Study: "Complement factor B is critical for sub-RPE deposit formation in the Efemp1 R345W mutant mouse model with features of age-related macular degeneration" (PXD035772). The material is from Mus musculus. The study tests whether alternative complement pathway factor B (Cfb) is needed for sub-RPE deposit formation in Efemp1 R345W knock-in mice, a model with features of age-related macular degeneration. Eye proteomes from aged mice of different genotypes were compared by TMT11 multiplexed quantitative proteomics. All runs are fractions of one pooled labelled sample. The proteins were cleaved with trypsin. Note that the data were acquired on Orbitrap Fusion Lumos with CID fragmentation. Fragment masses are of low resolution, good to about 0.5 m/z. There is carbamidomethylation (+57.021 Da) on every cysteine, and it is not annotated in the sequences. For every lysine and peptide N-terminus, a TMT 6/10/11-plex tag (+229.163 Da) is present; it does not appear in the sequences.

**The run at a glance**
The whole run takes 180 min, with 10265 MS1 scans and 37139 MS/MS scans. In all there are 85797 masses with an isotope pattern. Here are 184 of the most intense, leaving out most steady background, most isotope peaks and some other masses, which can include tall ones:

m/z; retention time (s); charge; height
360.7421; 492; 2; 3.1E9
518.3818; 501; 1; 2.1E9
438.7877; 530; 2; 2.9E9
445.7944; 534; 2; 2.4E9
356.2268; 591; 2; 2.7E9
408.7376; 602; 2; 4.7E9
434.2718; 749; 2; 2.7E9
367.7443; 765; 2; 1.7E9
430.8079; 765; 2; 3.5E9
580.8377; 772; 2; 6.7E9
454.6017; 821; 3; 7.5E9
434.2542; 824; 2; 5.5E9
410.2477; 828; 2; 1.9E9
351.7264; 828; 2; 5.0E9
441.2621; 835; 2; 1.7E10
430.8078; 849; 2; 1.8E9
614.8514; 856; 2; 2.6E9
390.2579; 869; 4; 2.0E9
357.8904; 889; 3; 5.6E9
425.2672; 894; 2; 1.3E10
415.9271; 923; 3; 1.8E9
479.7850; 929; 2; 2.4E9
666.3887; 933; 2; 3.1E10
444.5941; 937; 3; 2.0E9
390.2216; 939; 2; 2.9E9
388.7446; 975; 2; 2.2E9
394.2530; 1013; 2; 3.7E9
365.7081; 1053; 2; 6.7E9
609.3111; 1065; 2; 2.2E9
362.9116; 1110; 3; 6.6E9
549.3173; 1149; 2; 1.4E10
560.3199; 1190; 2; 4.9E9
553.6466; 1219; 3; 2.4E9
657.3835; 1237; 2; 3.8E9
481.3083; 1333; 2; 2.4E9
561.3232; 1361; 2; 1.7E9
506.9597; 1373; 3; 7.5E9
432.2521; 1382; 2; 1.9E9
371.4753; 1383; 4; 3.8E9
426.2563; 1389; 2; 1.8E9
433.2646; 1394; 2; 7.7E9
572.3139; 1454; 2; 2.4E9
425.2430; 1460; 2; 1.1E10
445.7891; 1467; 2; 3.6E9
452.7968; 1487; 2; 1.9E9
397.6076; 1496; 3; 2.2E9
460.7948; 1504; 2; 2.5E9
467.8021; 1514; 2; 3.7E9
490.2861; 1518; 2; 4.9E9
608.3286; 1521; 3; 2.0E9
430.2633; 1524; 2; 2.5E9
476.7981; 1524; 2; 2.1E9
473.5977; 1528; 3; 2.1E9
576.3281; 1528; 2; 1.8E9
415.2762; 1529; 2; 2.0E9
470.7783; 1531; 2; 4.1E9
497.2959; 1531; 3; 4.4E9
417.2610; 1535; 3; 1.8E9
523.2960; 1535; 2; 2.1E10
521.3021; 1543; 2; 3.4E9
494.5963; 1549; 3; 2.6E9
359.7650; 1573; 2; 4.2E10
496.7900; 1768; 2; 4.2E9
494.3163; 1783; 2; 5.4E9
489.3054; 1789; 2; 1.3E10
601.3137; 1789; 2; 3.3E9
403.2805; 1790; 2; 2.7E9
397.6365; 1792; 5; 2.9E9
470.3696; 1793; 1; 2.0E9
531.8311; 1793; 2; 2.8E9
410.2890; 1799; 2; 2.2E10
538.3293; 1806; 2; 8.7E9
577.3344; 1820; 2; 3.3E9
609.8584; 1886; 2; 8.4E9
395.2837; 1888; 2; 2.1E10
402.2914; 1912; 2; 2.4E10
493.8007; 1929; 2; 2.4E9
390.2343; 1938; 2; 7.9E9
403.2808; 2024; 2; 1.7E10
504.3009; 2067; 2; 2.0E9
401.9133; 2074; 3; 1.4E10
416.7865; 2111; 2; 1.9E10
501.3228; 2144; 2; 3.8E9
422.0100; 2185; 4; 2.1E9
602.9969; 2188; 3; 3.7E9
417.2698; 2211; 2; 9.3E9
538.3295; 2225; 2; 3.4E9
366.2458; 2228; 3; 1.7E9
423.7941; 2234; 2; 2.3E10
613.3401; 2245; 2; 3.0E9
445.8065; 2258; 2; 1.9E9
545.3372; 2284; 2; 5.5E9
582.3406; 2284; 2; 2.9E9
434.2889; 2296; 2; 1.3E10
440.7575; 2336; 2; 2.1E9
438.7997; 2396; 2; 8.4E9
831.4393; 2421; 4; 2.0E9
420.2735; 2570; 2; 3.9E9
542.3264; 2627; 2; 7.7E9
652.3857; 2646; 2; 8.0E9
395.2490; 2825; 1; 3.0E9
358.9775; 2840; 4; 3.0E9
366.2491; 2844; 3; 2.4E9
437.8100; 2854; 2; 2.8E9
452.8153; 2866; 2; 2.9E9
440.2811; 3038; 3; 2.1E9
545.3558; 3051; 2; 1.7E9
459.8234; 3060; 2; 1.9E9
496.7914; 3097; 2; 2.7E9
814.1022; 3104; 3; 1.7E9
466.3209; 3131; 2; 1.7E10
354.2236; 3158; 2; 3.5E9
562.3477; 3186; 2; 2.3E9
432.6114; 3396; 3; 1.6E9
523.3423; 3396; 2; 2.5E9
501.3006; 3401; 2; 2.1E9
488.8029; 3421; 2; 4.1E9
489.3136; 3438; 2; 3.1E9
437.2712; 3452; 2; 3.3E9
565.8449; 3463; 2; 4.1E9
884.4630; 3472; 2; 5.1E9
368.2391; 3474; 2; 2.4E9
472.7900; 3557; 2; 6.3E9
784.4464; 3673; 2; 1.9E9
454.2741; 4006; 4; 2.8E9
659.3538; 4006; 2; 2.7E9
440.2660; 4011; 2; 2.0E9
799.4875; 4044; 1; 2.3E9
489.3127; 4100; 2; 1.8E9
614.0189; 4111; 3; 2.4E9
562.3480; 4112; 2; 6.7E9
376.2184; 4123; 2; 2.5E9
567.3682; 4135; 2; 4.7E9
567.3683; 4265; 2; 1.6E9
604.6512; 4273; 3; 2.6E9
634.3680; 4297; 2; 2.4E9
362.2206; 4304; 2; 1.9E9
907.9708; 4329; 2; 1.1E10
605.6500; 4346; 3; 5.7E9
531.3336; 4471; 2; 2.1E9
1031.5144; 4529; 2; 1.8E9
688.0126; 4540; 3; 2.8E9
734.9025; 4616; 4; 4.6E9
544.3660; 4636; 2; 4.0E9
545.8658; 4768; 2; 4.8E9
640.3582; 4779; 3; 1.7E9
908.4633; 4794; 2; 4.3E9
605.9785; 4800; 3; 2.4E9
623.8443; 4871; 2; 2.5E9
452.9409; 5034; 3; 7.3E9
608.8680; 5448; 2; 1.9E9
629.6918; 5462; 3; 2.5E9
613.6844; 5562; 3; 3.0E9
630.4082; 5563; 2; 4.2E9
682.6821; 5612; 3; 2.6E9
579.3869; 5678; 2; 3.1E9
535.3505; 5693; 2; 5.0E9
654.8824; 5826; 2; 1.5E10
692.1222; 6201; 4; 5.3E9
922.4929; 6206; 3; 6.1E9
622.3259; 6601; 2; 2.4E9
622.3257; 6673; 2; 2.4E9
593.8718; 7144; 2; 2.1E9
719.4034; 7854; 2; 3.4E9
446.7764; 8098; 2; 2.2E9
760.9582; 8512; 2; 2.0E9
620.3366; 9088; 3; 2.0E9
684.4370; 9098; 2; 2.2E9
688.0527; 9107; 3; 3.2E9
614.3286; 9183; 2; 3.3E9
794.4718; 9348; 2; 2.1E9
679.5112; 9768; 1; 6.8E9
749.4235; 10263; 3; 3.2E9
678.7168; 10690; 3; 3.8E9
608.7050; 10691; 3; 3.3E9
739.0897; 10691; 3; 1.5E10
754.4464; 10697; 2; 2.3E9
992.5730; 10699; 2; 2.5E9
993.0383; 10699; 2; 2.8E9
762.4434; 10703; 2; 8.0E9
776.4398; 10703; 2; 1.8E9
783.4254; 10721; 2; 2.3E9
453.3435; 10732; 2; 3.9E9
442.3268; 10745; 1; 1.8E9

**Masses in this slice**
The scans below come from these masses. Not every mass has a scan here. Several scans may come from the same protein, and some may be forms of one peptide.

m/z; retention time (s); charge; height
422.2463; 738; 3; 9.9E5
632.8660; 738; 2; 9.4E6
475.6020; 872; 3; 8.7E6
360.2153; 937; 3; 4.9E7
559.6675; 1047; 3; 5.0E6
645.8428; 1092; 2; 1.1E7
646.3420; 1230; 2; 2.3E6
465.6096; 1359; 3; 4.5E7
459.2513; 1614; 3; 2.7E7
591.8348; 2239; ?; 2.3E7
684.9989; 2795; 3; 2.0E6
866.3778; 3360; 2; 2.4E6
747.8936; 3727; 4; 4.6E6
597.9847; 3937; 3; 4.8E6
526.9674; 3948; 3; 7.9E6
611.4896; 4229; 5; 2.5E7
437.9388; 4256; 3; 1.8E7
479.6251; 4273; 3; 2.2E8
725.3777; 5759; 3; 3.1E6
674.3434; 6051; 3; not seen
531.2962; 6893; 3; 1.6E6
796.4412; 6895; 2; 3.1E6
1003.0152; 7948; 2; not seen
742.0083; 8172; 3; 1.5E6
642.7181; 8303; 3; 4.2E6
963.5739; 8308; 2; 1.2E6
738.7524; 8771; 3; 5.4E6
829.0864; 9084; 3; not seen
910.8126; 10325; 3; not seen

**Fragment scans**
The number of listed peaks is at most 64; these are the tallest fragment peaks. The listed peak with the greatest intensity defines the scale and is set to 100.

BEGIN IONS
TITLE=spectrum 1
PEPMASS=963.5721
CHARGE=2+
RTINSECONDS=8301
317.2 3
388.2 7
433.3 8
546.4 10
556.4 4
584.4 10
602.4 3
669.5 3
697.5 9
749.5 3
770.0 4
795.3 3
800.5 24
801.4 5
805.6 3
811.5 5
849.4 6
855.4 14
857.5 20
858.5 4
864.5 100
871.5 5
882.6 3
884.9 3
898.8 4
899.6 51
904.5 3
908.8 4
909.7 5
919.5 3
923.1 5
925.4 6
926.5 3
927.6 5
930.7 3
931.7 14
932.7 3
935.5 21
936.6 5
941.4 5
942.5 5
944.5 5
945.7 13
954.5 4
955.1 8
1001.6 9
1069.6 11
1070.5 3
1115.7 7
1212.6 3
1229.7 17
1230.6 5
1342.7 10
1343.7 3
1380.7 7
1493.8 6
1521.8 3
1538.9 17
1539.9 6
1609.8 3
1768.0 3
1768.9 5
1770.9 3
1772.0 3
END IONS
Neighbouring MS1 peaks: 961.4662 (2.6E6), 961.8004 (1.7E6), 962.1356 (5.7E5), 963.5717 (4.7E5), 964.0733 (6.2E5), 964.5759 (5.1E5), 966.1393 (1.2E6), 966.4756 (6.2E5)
Annotation: y_2 +GK 433.3, y_3 +L 546.4, y_6 +PTI 857.5, y_7 +S 944.5, y_8 +G 1001.6, y_9 +N 1115.7, y_10 +N 1229.7, y_11 +I 1342.7, y_13 +PV 1538.9, y_13^2+ 770.0, y_14 +A 1609.8, y_14^2+ 805.6, b_1 +S 317.2, b_2 +A 388.2, b_4 +PV 584.4, b_5 +I 697.5, b_6 +N 811.5, b_7 +N 925.4, b_9 +GS 1069.6, b_12 +PTI 1380.7, b_13 +L 1493.8, y_7-17 927.6, y_10-17 1212.6, y_13-17 1521.8, a_4 556.4, a_5 669.5, y_6 isotope 858.5, b_9 isotope 1070.5, y_10 isotope 1230.6, y_11 isotope 1343.7, y_13 isotope 1539.9
Likeliest peptide: SAPVINNGSPTILGK
Confidence in the match: near certain, 99%

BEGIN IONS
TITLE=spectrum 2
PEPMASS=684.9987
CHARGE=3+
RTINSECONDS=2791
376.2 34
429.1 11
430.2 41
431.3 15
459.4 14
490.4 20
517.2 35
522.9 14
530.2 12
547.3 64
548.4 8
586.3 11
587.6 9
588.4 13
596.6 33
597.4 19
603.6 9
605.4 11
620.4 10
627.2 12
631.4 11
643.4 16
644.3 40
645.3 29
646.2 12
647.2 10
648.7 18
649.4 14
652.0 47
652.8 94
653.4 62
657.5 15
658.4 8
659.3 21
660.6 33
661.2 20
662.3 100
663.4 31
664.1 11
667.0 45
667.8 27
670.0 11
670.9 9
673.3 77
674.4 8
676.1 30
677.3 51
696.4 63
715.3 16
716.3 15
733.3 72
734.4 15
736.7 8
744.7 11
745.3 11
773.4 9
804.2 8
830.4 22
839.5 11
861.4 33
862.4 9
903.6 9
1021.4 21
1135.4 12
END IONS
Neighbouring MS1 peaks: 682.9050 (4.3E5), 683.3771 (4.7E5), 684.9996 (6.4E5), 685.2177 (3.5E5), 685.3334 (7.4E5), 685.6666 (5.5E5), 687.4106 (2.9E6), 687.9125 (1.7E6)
Annotation: y_1 +K 376.2, y_2 +N 490.4, y_3 +G 547.3, y_4 +D 662.3, y_5 +A 733.3, b_2 +SI 430.2, b_3 +S 517.2, b_4 +C 677.3, b_7 +PSC 1021.4, b_8 +N 1135.4, b_10^2+ +GQ 660.6, b_11^2+ +A 696.4, b_14^2+ +DGN 839.5, y_3-17 530.2, y_5-18 715.3, b_4-18 659.3, b_13-18^2+ 773.4, b_14-18^2+ 830.4, b_9^2+ or y_9^2+ 596.6, y_6 or b_6 861.4, b_2 isotope 431.3, y_3 isotope 548.4, y_4 isotope 663.4, y_5 isotope 734.4
Likeliest peptide: SISCPSCNGQADGNK
Confidence in the match: near certain, 99%

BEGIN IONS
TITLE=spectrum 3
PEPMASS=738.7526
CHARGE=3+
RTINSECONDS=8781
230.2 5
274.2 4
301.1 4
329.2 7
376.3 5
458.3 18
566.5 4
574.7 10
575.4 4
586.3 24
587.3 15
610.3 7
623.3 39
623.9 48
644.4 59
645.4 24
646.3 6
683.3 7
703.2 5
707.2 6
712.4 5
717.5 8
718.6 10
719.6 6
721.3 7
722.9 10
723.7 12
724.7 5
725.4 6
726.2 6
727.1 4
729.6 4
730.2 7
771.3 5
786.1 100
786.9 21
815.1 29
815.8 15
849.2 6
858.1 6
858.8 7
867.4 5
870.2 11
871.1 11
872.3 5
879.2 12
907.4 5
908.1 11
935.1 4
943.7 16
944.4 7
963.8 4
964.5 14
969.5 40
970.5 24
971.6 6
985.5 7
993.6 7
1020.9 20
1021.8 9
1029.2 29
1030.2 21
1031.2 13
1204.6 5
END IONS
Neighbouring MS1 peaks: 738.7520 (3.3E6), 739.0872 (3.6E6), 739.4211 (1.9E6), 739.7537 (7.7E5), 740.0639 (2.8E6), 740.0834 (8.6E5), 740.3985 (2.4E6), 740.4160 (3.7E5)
Annotation: y_5 587.3, y_6 +G 644.4, y_9 +PLD 969.5, y_15^2+ 815.1, y_16^2+ +Q 879.2, y_17^2+ +E 943.7, b_1 +V 329.2, b_2 +E 458.3, b_3 +Q 586.3, b_4 +P 683.3, b_9^2+ 623.3, b_12^2+ +PLD 786.1, b_14^2+ +GS 858.1, b_15^2+ +V 907.4, b_16^2+ +L 964.5, b_17^2+ +L 1020.9, y_16-18^2+ 870.2, y_6 isotope 645.4, y_9 isotope 970.5
Likeliest peptide: VEQPPPPRDPLDGSVLLR
Confidence in the match: near certain, 99%

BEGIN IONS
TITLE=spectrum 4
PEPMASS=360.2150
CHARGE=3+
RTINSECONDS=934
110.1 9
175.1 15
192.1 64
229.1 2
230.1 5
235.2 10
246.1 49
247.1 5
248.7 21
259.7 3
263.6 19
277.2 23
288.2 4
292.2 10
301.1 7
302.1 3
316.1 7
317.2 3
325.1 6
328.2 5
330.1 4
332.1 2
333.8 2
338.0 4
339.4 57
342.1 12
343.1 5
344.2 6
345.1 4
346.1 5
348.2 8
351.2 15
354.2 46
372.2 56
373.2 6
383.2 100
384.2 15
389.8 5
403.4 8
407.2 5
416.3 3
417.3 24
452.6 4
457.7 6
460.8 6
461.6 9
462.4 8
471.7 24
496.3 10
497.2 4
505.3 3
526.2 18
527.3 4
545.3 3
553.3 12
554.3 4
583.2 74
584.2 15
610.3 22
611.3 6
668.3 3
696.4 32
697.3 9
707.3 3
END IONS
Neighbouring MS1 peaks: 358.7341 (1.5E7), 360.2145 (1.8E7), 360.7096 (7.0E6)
Annotation: y_1 +R 175.1, y_2 +A 246.1, y_3 +H 383.2, y_3^2+ 192.1, y_4 +L 496.3, y_4^2+ 248.7, y_5 +G 553.3, y_5^2+ 277.2, y_6 +G 610.3, y_7 +P 707.3, y_8^2+ +A 389.8, b_1 +A 301.1, b_2 +A 372.2, b_4 +PG 526.2, b_4^2+ 263.6, b_5 +G 583.2, b_5^2+ 292.2, b_6 +L 696.4, b_7^2+ +H 417.3, y_2-17 229.1, a_2 344.2, H immonium 110.1, b_2 isotope 373.2, y_3 isotope 384.2, y_4 isotope 497.2, b_4 isotope 527.3, y_5 isotope 554.3, b_5 isotope 584.2, y_6 isotope 611.3, b_6 isotope 697.3
Likeliest peptide: AAPGGLHAR
Confidence in the match: near certain, 99%

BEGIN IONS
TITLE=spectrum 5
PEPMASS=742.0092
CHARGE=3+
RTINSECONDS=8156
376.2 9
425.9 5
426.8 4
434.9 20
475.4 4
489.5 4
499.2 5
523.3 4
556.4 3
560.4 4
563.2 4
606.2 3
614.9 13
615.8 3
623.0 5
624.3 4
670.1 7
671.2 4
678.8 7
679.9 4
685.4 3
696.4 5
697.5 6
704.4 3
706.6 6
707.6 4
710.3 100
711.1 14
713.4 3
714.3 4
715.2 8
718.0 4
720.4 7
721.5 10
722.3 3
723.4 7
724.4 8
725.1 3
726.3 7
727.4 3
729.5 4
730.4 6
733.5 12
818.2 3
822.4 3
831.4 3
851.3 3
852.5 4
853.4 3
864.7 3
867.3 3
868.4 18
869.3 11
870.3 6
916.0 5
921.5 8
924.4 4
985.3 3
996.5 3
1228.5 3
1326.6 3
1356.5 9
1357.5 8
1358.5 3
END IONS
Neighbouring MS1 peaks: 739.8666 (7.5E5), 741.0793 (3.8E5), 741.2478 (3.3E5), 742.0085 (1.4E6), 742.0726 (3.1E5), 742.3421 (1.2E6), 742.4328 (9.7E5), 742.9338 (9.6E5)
Annotation: y_1 +K 376.2, y_2 +M[+15.9949] 523.3, y_3 +T 624.3, y_5 +PF 868.4, y_5^2+ 434.9, y_6 +Q 996.5, y_7^2+ +E 563.2, b_4 723.4, b_6 +FD 985.3, b_8 +NE 1228.5, b_8^2+ 614.9, b_9 +Q 1356.5, b_9^2+ 678.8, y_5 isotope 869.3, b_9 isotope 1357.5
Likeliest peptide: DMCSFDNEQPFTM[+15.9949]K
Confidence in the match: near certain, 99%

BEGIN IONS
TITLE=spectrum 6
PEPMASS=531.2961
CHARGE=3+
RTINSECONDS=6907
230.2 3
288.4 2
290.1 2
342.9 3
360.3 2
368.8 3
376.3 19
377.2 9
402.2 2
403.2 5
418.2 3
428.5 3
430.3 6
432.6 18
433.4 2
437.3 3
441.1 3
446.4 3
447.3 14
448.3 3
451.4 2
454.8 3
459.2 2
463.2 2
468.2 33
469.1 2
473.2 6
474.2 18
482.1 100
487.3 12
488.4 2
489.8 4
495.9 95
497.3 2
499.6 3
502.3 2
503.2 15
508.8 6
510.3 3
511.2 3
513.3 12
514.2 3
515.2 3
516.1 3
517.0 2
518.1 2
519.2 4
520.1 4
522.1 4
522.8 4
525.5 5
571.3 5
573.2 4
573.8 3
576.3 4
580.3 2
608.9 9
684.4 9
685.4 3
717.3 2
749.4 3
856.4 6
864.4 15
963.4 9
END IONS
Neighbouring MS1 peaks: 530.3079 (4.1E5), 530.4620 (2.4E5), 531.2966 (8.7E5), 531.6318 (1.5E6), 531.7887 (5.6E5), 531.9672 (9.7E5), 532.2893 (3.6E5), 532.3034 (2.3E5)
Annotation: y_1 +K 376.3, y_2 +A 447.3, y_3 +E 576.3, y_6^2+ +GDC 454.8, b_3 +IEV 571.3, b_4 +I 684.4, b_6 +GD 856.4, b_7^2+ +C 508.8, b_9^2+ +EA 608.9, y_2-17 430.3, y_2 isotope 448.3, b_4 isotope 685.4
Likeliest peptide: IEVIGDCEAK
Confidence in the match: very likely, 90%

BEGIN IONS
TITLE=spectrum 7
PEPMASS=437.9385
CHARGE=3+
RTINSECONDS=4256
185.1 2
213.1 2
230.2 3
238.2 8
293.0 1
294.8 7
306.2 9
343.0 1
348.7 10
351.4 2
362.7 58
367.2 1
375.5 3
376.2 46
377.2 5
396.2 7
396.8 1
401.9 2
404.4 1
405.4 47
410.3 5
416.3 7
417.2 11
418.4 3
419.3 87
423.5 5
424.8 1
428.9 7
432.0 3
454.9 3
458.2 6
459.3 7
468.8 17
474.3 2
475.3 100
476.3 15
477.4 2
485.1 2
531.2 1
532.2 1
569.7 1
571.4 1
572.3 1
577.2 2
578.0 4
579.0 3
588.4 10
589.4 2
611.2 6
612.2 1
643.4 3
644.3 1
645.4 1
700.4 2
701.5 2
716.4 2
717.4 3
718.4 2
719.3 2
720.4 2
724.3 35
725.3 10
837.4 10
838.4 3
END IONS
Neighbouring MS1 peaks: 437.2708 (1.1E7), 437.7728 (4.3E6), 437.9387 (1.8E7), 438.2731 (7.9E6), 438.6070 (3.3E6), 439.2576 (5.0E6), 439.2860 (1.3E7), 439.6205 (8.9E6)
Annotation: y_1 +K 376.2, y_2 +V 475.3, y_2^2+ 238.2, y_3 +I 588.4, y_3^2+ 294.8, b_3 +HED 611.2, b_3^2+ 306.2, b_4 +L 724.3, b_4^2+ 362.7, b_5 +I 837.4, b_5^2+ 419.3, b_6^2+ +V 468.8, y_2-17 458.2, y_1 isotope 377.2, y_2 isotope 476.3, y_3 isotope 589.4, b_3 isotope 612.2, b_4 isotope 725.3, b_5 isotope 838.4
Likeliest peptide: HEDLIVK
Confidence in the match: near certain, 98%

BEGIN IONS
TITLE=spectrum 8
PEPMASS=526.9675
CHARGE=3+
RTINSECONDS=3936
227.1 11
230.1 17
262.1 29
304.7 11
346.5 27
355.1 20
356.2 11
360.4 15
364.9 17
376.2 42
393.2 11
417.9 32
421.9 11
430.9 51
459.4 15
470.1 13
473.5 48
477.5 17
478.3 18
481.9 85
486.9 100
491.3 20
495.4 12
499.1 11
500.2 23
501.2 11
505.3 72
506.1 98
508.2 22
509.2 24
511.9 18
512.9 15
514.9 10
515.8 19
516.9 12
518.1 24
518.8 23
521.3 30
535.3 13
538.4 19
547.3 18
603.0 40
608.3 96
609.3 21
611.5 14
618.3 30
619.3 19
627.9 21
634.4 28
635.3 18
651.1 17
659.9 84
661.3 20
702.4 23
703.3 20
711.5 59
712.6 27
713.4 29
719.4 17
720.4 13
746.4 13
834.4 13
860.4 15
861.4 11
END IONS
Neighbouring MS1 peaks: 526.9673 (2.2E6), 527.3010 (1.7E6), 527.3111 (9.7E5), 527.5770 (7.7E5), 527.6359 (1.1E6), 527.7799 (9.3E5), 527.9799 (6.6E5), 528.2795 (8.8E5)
Annotation: y_1 +K 376.2, y_2 +E 505.3, y_3 +E 634.4, y_5 +PE 860.4, y_5^2+ 430.9, b_4 719.4, b_4^2+ 360.4, b_6^2+ or b_2 473.5, parent-18^3+ 521.3
Likeliest peptide: RSFVPEEEK
Confidence in the match: toss-up, 50%

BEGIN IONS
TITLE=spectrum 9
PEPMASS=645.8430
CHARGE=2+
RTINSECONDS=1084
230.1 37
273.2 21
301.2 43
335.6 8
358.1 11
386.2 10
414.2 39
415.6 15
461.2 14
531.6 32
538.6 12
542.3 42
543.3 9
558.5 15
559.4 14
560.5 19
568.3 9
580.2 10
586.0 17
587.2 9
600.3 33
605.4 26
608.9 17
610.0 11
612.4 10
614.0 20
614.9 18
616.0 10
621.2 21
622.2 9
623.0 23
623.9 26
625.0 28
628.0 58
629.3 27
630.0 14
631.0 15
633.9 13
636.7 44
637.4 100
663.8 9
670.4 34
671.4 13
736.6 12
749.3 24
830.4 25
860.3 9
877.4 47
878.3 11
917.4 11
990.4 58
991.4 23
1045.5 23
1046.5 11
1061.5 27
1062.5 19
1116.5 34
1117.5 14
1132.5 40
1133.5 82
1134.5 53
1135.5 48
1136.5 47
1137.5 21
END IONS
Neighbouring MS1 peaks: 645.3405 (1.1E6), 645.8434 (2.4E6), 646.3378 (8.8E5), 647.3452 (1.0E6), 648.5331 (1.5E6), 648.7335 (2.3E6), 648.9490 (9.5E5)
Annotation: y_4 461.2, y_5 +C 621.2, y_6 +Q 749.3, y_7 +Q 877.4, y_8 +L 990.4, b_1 +A 301.2, b_2 +L 414.2, b_3 +Q 542.3, b_4 +Q 670.4, b_4^2+ 335.6, b_5 +C 830.4, b_6 +S 917.4, b_7 +Q 1045.5, b_8 +A 1116.5, y_7-17 860.3, a_1 273.2, a_2 386.2, parent-18^2+ 636.7, b_3 isotope 543.3, y_5 isotope 622.2, b_4 isotope 671.4, y_7 isotope 878.3, y_8 isotope 991.4, b_7 isotope 1046.5, b_8 isotope 1117.5
Likeliest peptide: ALQQCSQAR
Confidence in the match: near certain, 99%

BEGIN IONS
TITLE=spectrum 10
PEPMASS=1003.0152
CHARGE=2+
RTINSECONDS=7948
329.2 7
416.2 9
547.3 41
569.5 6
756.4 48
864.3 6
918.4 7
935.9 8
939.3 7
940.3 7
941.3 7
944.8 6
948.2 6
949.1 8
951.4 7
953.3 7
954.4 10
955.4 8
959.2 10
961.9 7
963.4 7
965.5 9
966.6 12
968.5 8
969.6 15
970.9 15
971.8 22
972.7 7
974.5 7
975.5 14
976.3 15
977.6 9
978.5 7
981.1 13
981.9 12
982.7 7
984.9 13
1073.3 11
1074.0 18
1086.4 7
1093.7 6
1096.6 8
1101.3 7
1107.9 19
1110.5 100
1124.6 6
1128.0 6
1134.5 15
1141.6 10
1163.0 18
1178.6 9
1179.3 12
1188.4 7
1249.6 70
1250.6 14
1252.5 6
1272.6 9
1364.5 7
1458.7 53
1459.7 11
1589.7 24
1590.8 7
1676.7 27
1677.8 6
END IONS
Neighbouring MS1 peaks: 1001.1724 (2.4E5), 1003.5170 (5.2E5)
Annotation: y_5 547.3, y_8 +MAN[+0.9840] 864.3, y_9 +L 977.6, y_11 +NS 1178.6, y_12 +A 1249.6, y_13 +D 1364.5, y_15 +PQ 1589.7, y_16 +S 1676.7, b_1 +V 329.2, b_2 +S 416.2, b_5 +PQD 756.4, b_7 +AN 941.3, b_9 +SL 1141.6, b_10 +M 1272.6, b_12 +AN[+0.9840] 1458.7, b_9-17 1124.6, y_12 isotope 1250.6, b_12 isotope 1459.7, y_15 isotope 1590.8, y_16 isotope 1677.8
Likeliest peptide: VSPQDANSLMAN[+0.9840]GTLTR
Confidence in the match: near certain, 99%

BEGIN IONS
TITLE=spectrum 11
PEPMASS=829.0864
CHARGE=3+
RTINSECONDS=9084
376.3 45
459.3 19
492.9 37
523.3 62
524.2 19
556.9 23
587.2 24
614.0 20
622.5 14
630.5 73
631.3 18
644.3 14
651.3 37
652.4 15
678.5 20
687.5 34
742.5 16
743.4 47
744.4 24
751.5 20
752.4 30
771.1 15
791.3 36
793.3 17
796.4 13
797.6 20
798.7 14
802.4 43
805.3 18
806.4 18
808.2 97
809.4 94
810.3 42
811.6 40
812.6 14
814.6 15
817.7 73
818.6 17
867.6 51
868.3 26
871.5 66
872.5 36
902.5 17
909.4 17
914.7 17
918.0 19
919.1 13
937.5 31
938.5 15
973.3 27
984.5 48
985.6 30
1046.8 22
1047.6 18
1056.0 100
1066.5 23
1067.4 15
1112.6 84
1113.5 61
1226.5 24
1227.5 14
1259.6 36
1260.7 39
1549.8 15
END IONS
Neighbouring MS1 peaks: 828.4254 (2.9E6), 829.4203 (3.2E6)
Annotation: y_1 +K 376.3, y_2 +M[+15.9949] 523.3, y_3 +Q 651.3, y_4 +T 752.4, y_5 +G 809.4, y_6 +Q 937.5, y_7 +E 1066.5, y_8 +C 1226.5, y_8^2+ 614.0, y_9^2+ +F 687.5, y_10^2+ +Q 751.5, y_11^2+ +L 808.2, b_3 +ELD 587.2, b_4 +G 644.3, b_5 +V 743.4, b_6 +Q 871.5, b_7 +L 984.5, b_8 +Q 1112.6, b_8^2+ 556.9, b_9 +F 1259.6, b_9^2+ 630.5, b_13^2+ 867.6, b_14^2+ +T 918.0, y_9-18^2+ 678.5, y_10-18^2+ 742.5, y_2 isotope 524.2, y_3 isotope 652.4, b_5 isotope 744.4, y_5 isotope 810.3, b_6 isotope 872.5, y_6 isotope 938.5, b_7 isotope 985.6, y_7 isotope 1067.4, b_8 isotope 1113.5, y_8 isotope 1227.5
Likeliest peptide: ELDGVQLQFCEQGTQM[+15.9949]K
Confidence in the match: near certain, 99%

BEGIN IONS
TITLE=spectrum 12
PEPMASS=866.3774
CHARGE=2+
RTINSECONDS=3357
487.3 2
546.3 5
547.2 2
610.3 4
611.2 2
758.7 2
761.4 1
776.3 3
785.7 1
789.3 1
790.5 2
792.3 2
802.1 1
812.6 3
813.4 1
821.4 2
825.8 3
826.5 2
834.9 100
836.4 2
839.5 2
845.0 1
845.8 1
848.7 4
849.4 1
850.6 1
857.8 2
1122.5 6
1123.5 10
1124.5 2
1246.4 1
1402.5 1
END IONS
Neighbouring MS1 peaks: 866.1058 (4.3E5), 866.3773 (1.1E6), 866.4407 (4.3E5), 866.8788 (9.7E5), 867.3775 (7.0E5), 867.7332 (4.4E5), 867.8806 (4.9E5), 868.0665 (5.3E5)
Annotation: y_5 610.3, b_3 +TGV 487.3, b_8 1122.5
Likeliest peptide: TGVCISCDAGM[+15.9949]CR
Confidence in the match: toss-up, 60%

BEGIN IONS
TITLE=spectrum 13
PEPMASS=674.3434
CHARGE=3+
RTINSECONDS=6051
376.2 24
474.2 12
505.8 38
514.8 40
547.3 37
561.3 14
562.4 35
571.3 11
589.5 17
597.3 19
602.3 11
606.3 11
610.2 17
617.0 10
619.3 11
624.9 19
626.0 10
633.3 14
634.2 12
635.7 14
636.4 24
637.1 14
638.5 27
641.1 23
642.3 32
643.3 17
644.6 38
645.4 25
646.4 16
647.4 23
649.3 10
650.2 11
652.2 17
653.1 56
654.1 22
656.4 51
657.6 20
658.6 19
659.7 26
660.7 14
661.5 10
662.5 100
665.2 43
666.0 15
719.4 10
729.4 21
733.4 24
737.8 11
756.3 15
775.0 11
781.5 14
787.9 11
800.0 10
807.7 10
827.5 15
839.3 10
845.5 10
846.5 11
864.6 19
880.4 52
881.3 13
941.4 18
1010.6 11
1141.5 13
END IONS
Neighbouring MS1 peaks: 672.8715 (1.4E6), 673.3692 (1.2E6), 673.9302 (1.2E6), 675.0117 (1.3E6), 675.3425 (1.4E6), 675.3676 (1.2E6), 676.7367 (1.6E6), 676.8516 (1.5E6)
Relative to scan 10, this peptide measures about 15.99 Da heavier. Shared peaks include that scan's b_5, b_9 and y_5. Moved by the same mass: that scan's y_8 to 880.4.
Annotation: y_5 547.3, y_6 +N[+0.9840] 662.5, y_7 +A 733.4, y_8 +M[+15.9949] 880.4, y_12^2+ 633.3, b_5 756.3, b_6 +A 827.5, b_8^2+ +NS 514.8, b_9 +L 1141.5, b_9^2+ 571.3, b_10^2+ +M[+15.9949] 644.6, b_12^2+ +AN[+0.9840] 737.8, b_8-18^2+ 505.8, b_9-18^2+ 562.4, b_15-18^2+ 864.6, y_8 isotope 881.3
Likeliest peptide: VSPQDANSLM[+15.9949]AN[+0.9840]GTLTR
Confidence in the match: near certain, 98%

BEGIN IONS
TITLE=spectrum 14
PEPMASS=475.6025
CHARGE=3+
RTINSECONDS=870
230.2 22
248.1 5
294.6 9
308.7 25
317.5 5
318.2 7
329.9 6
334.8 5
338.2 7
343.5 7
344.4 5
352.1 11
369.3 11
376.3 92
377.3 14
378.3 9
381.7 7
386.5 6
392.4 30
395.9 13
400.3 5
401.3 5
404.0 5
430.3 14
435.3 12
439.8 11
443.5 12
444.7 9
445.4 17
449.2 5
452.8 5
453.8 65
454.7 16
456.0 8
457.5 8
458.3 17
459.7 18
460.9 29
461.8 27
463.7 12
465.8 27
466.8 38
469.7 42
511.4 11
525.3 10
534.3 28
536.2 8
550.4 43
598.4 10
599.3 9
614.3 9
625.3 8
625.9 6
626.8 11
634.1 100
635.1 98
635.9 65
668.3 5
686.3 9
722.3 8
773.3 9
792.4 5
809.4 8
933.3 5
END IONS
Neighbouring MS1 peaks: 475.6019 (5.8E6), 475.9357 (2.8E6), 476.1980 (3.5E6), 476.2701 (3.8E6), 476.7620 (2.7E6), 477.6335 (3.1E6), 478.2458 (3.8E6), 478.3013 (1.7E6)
Annotation: y_1 +K 376.3, y_3^2+ +CV 318.2, y_4 +S 722.3, y_5 +S 809.4, b_3^2+ +RTE 308.7, b_4^2+ +S 352.1, b_5^2+ +S 395.9, b_7^2+ +CV 525.3, y_2-17 458.3, y_5-17 792.4, b_3-18 598.4, b_6-18^2+ 466.8, y_1 isotope 377.3
Likeliest peptide: RTESSCVK
Confidence in the match: near certain, 99%

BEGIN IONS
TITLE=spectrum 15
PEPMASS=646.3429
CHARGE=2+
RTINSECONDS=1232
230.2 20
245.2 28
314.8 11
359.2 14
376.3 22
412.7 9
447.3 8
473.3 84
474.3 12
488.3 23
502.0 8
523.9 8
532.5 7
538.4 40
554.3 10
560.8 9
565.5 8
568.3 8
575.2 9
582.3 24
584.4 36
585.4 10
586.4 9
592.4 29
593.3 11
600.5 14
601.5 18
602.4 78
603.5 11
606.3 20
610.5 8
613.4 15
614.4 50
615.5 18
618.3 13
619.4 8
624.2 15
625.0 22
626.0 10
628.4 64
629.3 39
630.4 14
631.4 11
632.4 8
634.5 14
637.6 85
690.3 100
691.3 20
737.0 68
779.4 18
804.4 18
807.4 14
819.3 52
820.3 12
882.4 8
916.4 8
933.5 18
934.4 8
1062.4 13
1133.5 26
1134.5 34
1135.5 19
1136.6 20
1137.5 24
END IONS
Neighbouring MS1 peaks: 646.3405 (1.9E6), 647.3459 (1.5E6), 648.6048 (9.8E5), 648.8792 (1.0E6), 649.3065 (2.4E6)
Annotation: y_1 +K 376.3, y_2 +P 473.3, y_3 +E 602.4, y_5 +SD 804.4, y_6 +E 933.5, b_1 +E 359.2, b_2 +E 488.3, b_3 +S 575.2, b_4 +D 690.3, b_5 +E 819.3, y_3-18 584.4, parent-18^2+ 637.6, y_2 isotope 474.3, y_3 isotope 603.5, b_4 isotope 691.3, b_5 isotope 820.3, y_6 isotope 934.4
Likeliest peptide: EESDEPK
Confidence in the match: near certain, 99%

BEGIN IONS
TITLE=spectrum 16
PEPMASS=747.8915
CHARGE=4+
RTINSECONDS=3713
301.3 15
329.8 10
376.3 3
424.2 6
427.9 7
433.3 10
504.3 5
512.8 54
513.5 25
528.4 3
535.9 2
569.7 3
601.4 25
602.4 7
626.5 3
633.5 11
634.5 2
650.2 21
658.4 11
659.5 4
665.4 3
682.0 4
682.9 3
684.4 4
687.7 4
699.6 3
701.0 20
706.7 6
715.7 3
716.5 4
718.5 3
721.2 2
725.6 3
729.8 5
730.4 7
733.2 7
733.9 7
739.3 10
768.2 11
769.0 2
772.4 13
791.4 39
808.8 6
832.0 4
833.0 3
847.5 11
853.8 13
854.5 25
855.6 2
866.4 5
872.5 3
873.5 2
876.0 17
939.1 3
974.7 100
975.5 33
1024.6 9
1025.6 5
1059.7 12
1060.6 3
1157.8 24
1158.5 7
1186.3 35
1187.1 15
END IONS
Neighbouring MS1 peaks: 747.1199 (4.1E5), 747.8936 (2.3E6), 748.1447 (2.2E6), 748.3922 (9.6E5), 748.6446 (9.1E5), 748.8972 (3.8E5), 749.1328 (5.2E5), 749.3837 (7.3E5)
Annotation: nothing assigned
Likeliest peptide: no peptide assigned

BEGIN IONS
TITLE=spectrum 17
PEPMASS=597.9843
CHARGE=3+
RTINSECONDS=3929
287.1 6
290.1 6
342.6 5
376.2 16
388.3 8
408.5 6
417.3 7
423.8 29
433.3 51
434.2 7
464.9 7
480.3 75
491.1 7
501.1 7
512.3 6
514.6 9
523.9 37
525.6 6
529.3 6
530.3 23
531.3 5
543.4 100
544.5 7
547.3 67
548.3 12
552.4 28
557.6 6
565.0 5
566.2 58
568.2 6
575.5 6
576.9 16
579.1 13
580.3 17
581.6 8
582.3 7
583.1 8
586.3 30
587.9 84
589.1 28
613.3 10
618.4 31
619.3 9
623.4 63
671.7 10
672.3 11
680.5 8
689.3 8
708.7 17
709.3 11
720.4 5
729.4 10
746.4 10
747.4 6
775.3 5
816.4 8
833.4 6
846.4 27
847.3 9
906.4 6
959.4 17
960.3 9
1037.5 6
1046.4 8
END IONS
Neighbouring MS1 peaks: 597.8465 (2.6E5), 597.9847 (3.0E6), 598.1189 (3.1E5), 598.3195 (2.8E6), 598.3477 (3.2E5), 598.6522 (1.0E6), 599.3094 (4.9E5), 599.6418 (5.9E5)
Annotation: y_1 +K 376.2, y_2 +G 433.3, y_3 +N 547.3, y_4 +A 618.4, y_5 +A 689.3, y_6 +G 746.4, y_7 +S 833.4, y_7^2+ 417.3, b_5 775.3, b_6 +A 846.4, b_6^2+ 423.8, b_7 +L 959.4, b_7^2+ 480.3, b_8 +S 1046.4, b_8^2+ 523.9, b_9^2+ +G 552.4, b_10^2+ +A 587.9, b_11^2+ +A 623.4, b_12^2+ +N 680.5, b_13^2+ +G 708.7, y_3-18 529.3, y_3-17 530.3, y_5-17 672.3, y_6-17 729.4, y_7-17 816.4, b_9-18^2+ 543.4, y_2 isotope 434.2, y_3-17 isotope 531.3, y_3 isotope 548.3, y_4 isotope 619.3, b_6 isotope 847.3, b_7 isotope 960.3
Likeliest peptide: AENCAALSGAANGK
Confidence in the match: near certain, 99%

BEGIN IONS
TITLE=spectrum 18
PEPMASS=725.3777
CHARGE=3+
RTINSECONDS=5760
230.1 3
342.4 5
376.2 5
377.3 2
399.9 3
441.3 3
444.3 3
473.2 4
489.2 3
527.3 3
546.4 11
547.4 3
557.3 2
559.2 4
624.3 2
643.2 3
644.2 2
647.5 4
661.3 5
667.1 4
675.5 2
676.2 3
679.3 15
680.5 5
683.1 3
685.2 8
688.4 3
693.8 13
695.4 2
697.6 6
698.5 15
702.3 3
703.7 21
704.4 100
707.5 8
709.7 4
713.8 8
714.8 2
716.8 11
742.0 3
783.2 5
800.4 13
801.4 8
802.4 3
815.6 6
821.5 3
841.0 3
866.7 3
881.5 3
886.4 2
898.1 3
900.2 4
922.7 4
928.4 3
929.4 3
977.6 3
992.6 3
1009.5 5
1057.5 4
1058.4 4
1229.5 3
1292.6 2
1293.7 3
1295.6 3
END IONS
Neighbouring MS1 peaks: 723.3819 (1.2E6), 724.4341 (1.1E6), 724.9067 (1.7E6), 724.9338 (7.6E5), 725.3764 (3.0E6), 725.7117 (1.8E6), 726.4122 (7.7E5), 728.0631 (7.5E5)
Annotation: y_1 +K 376.2, y_2 +L 489.2, y_3 +G 546.4, y_8^2+ 559.2, b_2 +TL 444.3, b_3 +L 557.3, b_4 +Q 685.2, b_5 +D 800.4, b_7 +QE 1057.5, y_3 isotope 547.4, b_5 isotope 801.4
Likeliest peptide: TLLQDQEGDM[+15.9949]DHGLK
Confidence in the match: near certain, 99%

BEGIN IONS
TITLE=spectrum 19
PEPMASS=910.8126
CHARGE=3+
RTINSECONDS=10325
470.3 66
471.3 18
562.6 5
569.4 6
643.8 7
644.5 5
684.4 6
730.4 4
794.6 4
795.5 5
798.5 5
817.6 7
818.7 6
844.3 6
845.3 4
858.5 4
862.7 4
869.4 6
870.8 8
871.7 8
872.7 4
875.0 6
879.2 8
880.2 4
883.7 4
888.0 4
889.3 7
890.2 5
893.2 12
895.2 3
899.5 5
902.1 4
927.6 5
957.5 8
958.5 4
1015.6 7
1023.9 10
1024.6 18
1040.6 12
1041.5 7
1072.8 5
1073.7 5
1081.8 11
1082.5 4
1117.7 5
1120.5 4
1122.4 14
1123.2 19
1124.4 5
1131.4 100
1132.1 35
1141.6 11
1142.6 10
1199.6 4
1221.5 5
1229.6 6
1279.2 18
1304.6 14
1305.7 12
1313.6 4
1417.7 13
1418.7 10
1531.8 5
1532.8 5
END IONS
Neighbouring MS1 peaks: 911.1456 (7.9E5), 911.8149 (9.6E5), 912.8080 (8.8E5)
Annotation: y_4 470.3, y_5 +V 569.4, y_6 +D 684.4, y_8 +NA 869.4, y_12 1199.6, y_13 +N 1313.6, b_5 798.5, b_6 +E 927.6, b_7 +L 1040.6, b_8 +T 1141.6, b_9 +Y 1304.6, b_10 +L 1417.7, b_11 +N 1531.8, b_17^2+ 1023.9, b_18^2+ +D 1081.8, b_19^2+ +V 1131.4, a_6 899.5, y_4 isotope 471.3, b_7 isotope 1041.5, b_9 isotope 1305.7, b_10 isotope 1418.7, b_11 isotope 1532.8
Likeliest peptide: QAQLQELTYLNGGSENADVPVVR
Confidence in the match: near certain, 99%

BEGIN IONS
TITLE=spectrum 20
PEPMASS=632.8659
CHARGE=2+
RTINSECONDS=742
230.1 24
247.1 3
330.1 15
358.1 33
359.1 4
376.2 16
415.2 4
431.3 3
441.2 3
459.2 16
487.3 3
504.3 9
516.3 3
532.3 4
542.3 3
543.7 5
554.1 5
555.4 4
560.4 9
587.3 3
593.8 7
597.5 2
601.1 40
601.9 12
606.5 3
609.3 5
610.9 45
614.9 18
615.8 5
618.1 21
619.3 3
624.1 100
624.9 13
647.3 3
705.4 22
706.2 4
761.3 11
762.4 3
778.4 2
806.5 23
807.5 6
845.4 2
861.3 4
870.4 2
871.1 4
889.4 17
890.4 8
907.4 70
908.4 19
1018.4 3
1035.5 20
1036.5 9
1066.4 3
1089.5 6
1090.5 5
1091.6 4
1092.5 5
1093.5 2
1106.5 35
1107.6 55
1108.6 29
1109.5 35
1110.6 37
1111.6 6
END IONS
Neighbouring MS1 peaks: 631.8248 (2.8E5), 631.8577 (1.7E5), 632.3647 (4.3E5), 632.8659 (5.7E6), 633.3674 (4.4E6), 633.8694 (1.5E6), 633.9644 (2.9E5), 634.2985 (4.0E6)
Annotation: y_1 +K 376.2, y_2 +Q 504.3, y_4 +SN 705.4, y_5 +T 806.5, y_6 +T 907.4, b_1 +Q 358.1, b_2 +T 459.2, b_3 +T 560.4, b_4 +S 647.3, b_5 +N 761.3, b_6 +Q 889.4, y_2-17 487.3, b_2-18 441.2, b_3-18 542.3, a_1 330.1, a_2 431.3, a_3 532.3, a_4 619.3, parent-18^2+ 624.1, y_4 isotope 706.2, b_5 isotope 762.4, y_5 isotope 807.5, y_6 isotope 908.4
Likeliest peptide: QTTSNQK
Confidence in the match: near certain, 99%

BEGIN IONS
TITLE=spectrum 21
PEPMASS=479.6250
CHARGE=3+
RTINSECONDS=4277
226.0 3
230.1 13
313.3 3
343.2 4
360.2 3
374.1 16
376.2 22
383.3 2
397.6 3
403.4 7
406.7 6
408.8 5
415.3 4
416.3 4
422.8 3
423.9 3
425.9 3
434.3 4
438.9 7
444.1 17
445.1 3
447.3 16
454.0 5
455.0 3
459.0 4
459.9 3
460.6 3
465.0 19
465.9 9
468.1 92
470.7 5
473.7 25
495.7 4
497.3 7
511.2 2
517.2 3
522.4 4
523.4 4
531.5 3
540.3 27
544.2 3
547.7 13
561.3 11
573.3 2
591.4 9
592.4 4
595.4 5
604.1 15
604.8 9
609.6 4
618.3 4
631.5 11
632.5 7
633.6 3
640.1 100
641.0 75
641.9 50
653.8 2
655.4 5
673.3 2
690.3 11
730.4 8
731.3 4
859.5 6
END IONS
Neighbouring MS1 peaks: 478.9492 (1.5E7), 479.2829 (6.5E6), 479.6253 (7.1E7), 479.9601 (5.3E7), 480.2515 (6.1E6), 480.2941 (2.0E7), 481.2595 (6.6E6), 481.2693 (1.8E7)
Annotation: y_1 +K 376.2, y_2 +A 447.3, y_3 +N 561.3, y_4 +E 690.3, y_6^2+ +FR 497.3, y_7^2+ +T 547.7, b_1 +L 343.2, b_3 +TF 591.4, b_4^2+ +R 374.1, b_6^2+ +EN 495.7, b_3-18 573.3, b_4-17 730.4, a_2 416.3, parent-18^3+ 473.7, b_3 isotope 592.4, b_4-17 isotope 731.3
Likeliest peptide: LTFRENAK
Confidence in the match: near certain, 99%

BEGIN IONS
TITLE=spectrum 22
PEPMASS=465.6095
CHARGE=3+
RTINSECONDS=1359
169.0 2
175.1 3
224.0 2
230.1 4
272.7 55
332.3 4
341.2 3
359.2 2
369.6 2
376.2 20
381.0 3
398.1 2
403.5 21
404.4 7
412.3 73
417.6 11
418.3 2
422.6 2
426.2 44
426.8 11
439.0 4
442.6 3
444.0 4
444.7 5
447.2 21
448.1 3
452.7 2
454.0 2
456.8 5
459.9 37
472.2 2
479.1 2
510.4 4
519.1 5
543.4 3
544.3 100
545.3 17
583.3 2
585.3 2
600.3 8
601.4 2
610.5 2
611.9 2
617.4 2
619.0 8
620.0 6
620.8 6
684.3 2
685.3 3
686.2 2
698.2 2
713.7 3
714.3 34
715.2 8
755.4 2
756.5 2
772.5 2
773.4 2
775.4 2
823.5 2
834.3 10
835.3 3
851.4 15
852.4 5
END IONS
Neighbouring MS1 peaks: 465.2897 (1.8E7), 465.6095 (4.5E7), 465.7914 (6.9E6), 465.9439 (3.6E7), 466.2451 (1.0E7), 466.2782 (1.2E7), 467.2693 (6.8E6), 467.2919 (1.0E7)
Annotation: y_1 +K 376.2, y_2 +A 447.2, y_3 +P 544.3, y_3^2+ 272.7, y_4^2+ +H 341.2, b_2 +EL 472.2, b_3 +Q 600.3, b_4 +N 714.3, b_5 +H 851.4, b_5^2+ 426.2, b_5-18^2+ or b_5-17^2+ 417.6, parent-18^3+ 459.9, y_2 isotope 448.1, y_3 isotope 545.3, b_3 isotope 601.4, b_4 isotope 715.2, b_5 isotope 852.4
Likeliest peptide: ELQNHPAK
Confidence in the match: near certain, 99%

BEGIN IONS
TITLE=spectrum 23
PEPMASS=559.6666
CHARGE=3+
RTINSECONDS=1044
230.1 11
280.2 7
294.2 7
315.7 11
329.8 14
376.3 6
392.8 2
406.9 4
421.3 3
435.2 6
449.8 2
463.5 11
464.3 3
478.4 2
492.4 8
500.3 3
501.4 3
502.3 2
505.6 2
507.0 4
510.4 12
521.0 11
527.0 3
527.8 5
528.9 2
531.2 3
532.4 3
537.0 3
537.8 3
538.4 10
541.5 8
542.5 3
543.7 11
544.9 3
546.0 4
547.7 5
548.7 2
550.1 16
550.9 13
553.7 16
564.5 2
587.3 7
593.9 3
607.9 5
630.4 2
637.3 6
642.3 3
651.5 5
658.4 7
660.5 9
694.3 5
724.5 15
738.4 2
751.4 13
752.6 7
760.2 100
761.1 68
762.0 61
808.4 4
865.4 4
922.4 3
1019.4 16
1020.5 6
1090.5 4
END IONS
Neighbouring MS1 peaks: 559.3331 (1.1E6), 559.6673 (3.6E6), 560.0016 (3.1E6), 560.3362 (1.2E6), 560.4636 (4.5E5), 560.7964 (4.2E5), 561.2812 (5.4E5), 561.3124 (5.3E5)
Annotation: y_3 +SSK 550.1, y_4 +S 637.3, y_5 +G 694.3, y_6 +G 751.4, y_7 +G 808.4, y_8 +G 865.4, y_9 +G 922.4, y_10 +P 1019.4, y_10^2+ 510.4, y_11 +A 1090.5, y_11^2+ 546.0, b_1 +K 587.3, b_2 +A 658.4, b_2^2+ 329.8, b_7^2+ 492.4, b_8^2+ +G 521.0, b_10^2+ +SS 607.9, b_11^2+ +S 651.5, a_2 630.4, y_2 or b_6^2+ 463.5, parent-18^3+ 553.7, y_6 isotope 752.6, y_10 isotope 1020.5
Likeliest peptide: KAPGGGGGSSSK
Confidence in the match: near certain, 99%

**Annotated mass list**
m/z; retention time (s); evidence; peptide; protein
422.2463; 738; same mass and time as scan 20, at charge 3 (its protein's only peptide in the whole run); QTTSNQK; Cobl (rests on one peptide)
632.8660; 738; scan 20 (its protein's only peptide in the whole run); QTTSNQK; Cobl (rests on one peptide)
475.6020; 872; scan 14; RTESSCVK; Trip12
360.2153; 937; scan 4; AAPGGLHAR; Uncharacterized protein C6orf132 homolog (Q91Z58)
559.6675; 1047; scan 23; KAPGGGGGSSSK; Uncharacterized protein C6orf132 homolog (Q91Z58)
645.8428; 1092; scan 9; ALQQCSQAR; Ccdc141
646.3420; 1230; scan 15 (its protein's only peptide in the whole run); EESDEPK; Gnl3 (rests on one peptide)
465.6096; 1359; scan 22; ELQNHPAK; Uncharacterized protein C6orf132 homolog (Q91Z58)
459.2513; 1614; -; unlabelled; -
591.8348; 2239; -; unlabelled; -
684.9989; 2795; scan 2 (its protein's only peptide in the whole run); SISCPSCNGQADGNK; Tenm3 (rests on one peptide)
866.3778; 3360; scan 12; TGVCISCDAGM[+15.9949]CR (uncertain); Phf14, if the peptide is right
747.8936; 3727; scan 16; unlabelled; -
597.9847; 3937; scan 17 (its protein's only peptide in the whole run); AENCAALSGAANGK; Clec3b (rests on one peptide)
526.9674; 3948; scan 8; RSFVPEEEK (only a guess); Phf14, if the peptide is right
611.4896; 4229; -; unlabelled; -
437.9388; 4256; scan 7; HEDLIVK; Ccdc141
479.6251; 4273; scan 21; LTFRENAK; Mapt
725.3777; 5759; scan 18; TLLQDQEGDM[+15.9949]DHGLK; Mapt
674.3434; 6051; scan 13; VSPQDANSLM[+15.9949]AN[+0.9840]GTLTR; Ctnnd1
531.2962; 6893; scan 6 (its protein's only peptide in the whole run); IEVIGDCEAK; Nars2 (rests on one peptide)
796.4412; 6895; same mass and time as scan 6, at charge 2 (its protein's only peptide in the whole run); IEVIGDCEAK; Nars2 (rests on one peptide)
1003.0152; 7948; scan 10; VSPQDANSLMAN[+0.9840]GTLTR; Ctnnd1
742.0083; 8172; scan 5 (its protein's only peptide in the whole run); DMCSFDNEQPFTM[+15.9949]K; Prkci (rests on one peptide)
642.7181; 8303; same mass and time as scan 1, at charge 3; SAPVINNGSPTILGK; Mta1
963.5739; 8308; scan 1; SAPVINNGSPTILGK; Mta1
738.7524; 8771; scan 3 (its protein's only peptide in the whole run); VEQPPPPRDPLDGSVLLR; Nectin4 (rests on one peptide)
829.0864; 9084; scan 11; ELDGVQLQFCEQGTQM[+15.9949]K; Golgb1
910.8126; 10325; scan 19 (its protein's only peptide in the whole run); QAQLQELTYLNGGSENADVPVVR; Khdrbs3 (rests on one peptide)

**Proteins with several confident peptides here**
- Scans 4, 22 and 23: 3 peptides of Uncharacterized protein C6orf132 homolog (Q91Z58). These scans cover residues 818-825, 1120-1128 and 1144-1155 of its 1206 residues.
- Scans 7 and 9: 2 peptides of Coiled-coil domain-containing protein 141 (Ccdc141, E9Q8Q6). These scans cover residues 291-297 and 1332-1340 of its 1531 residues.
- Scans 18 and 21: 2 peptides of Microtubule-associated protein tau (Mapt, P10637). These scans cover residues 19-33 and 668-675 of its 733 residues.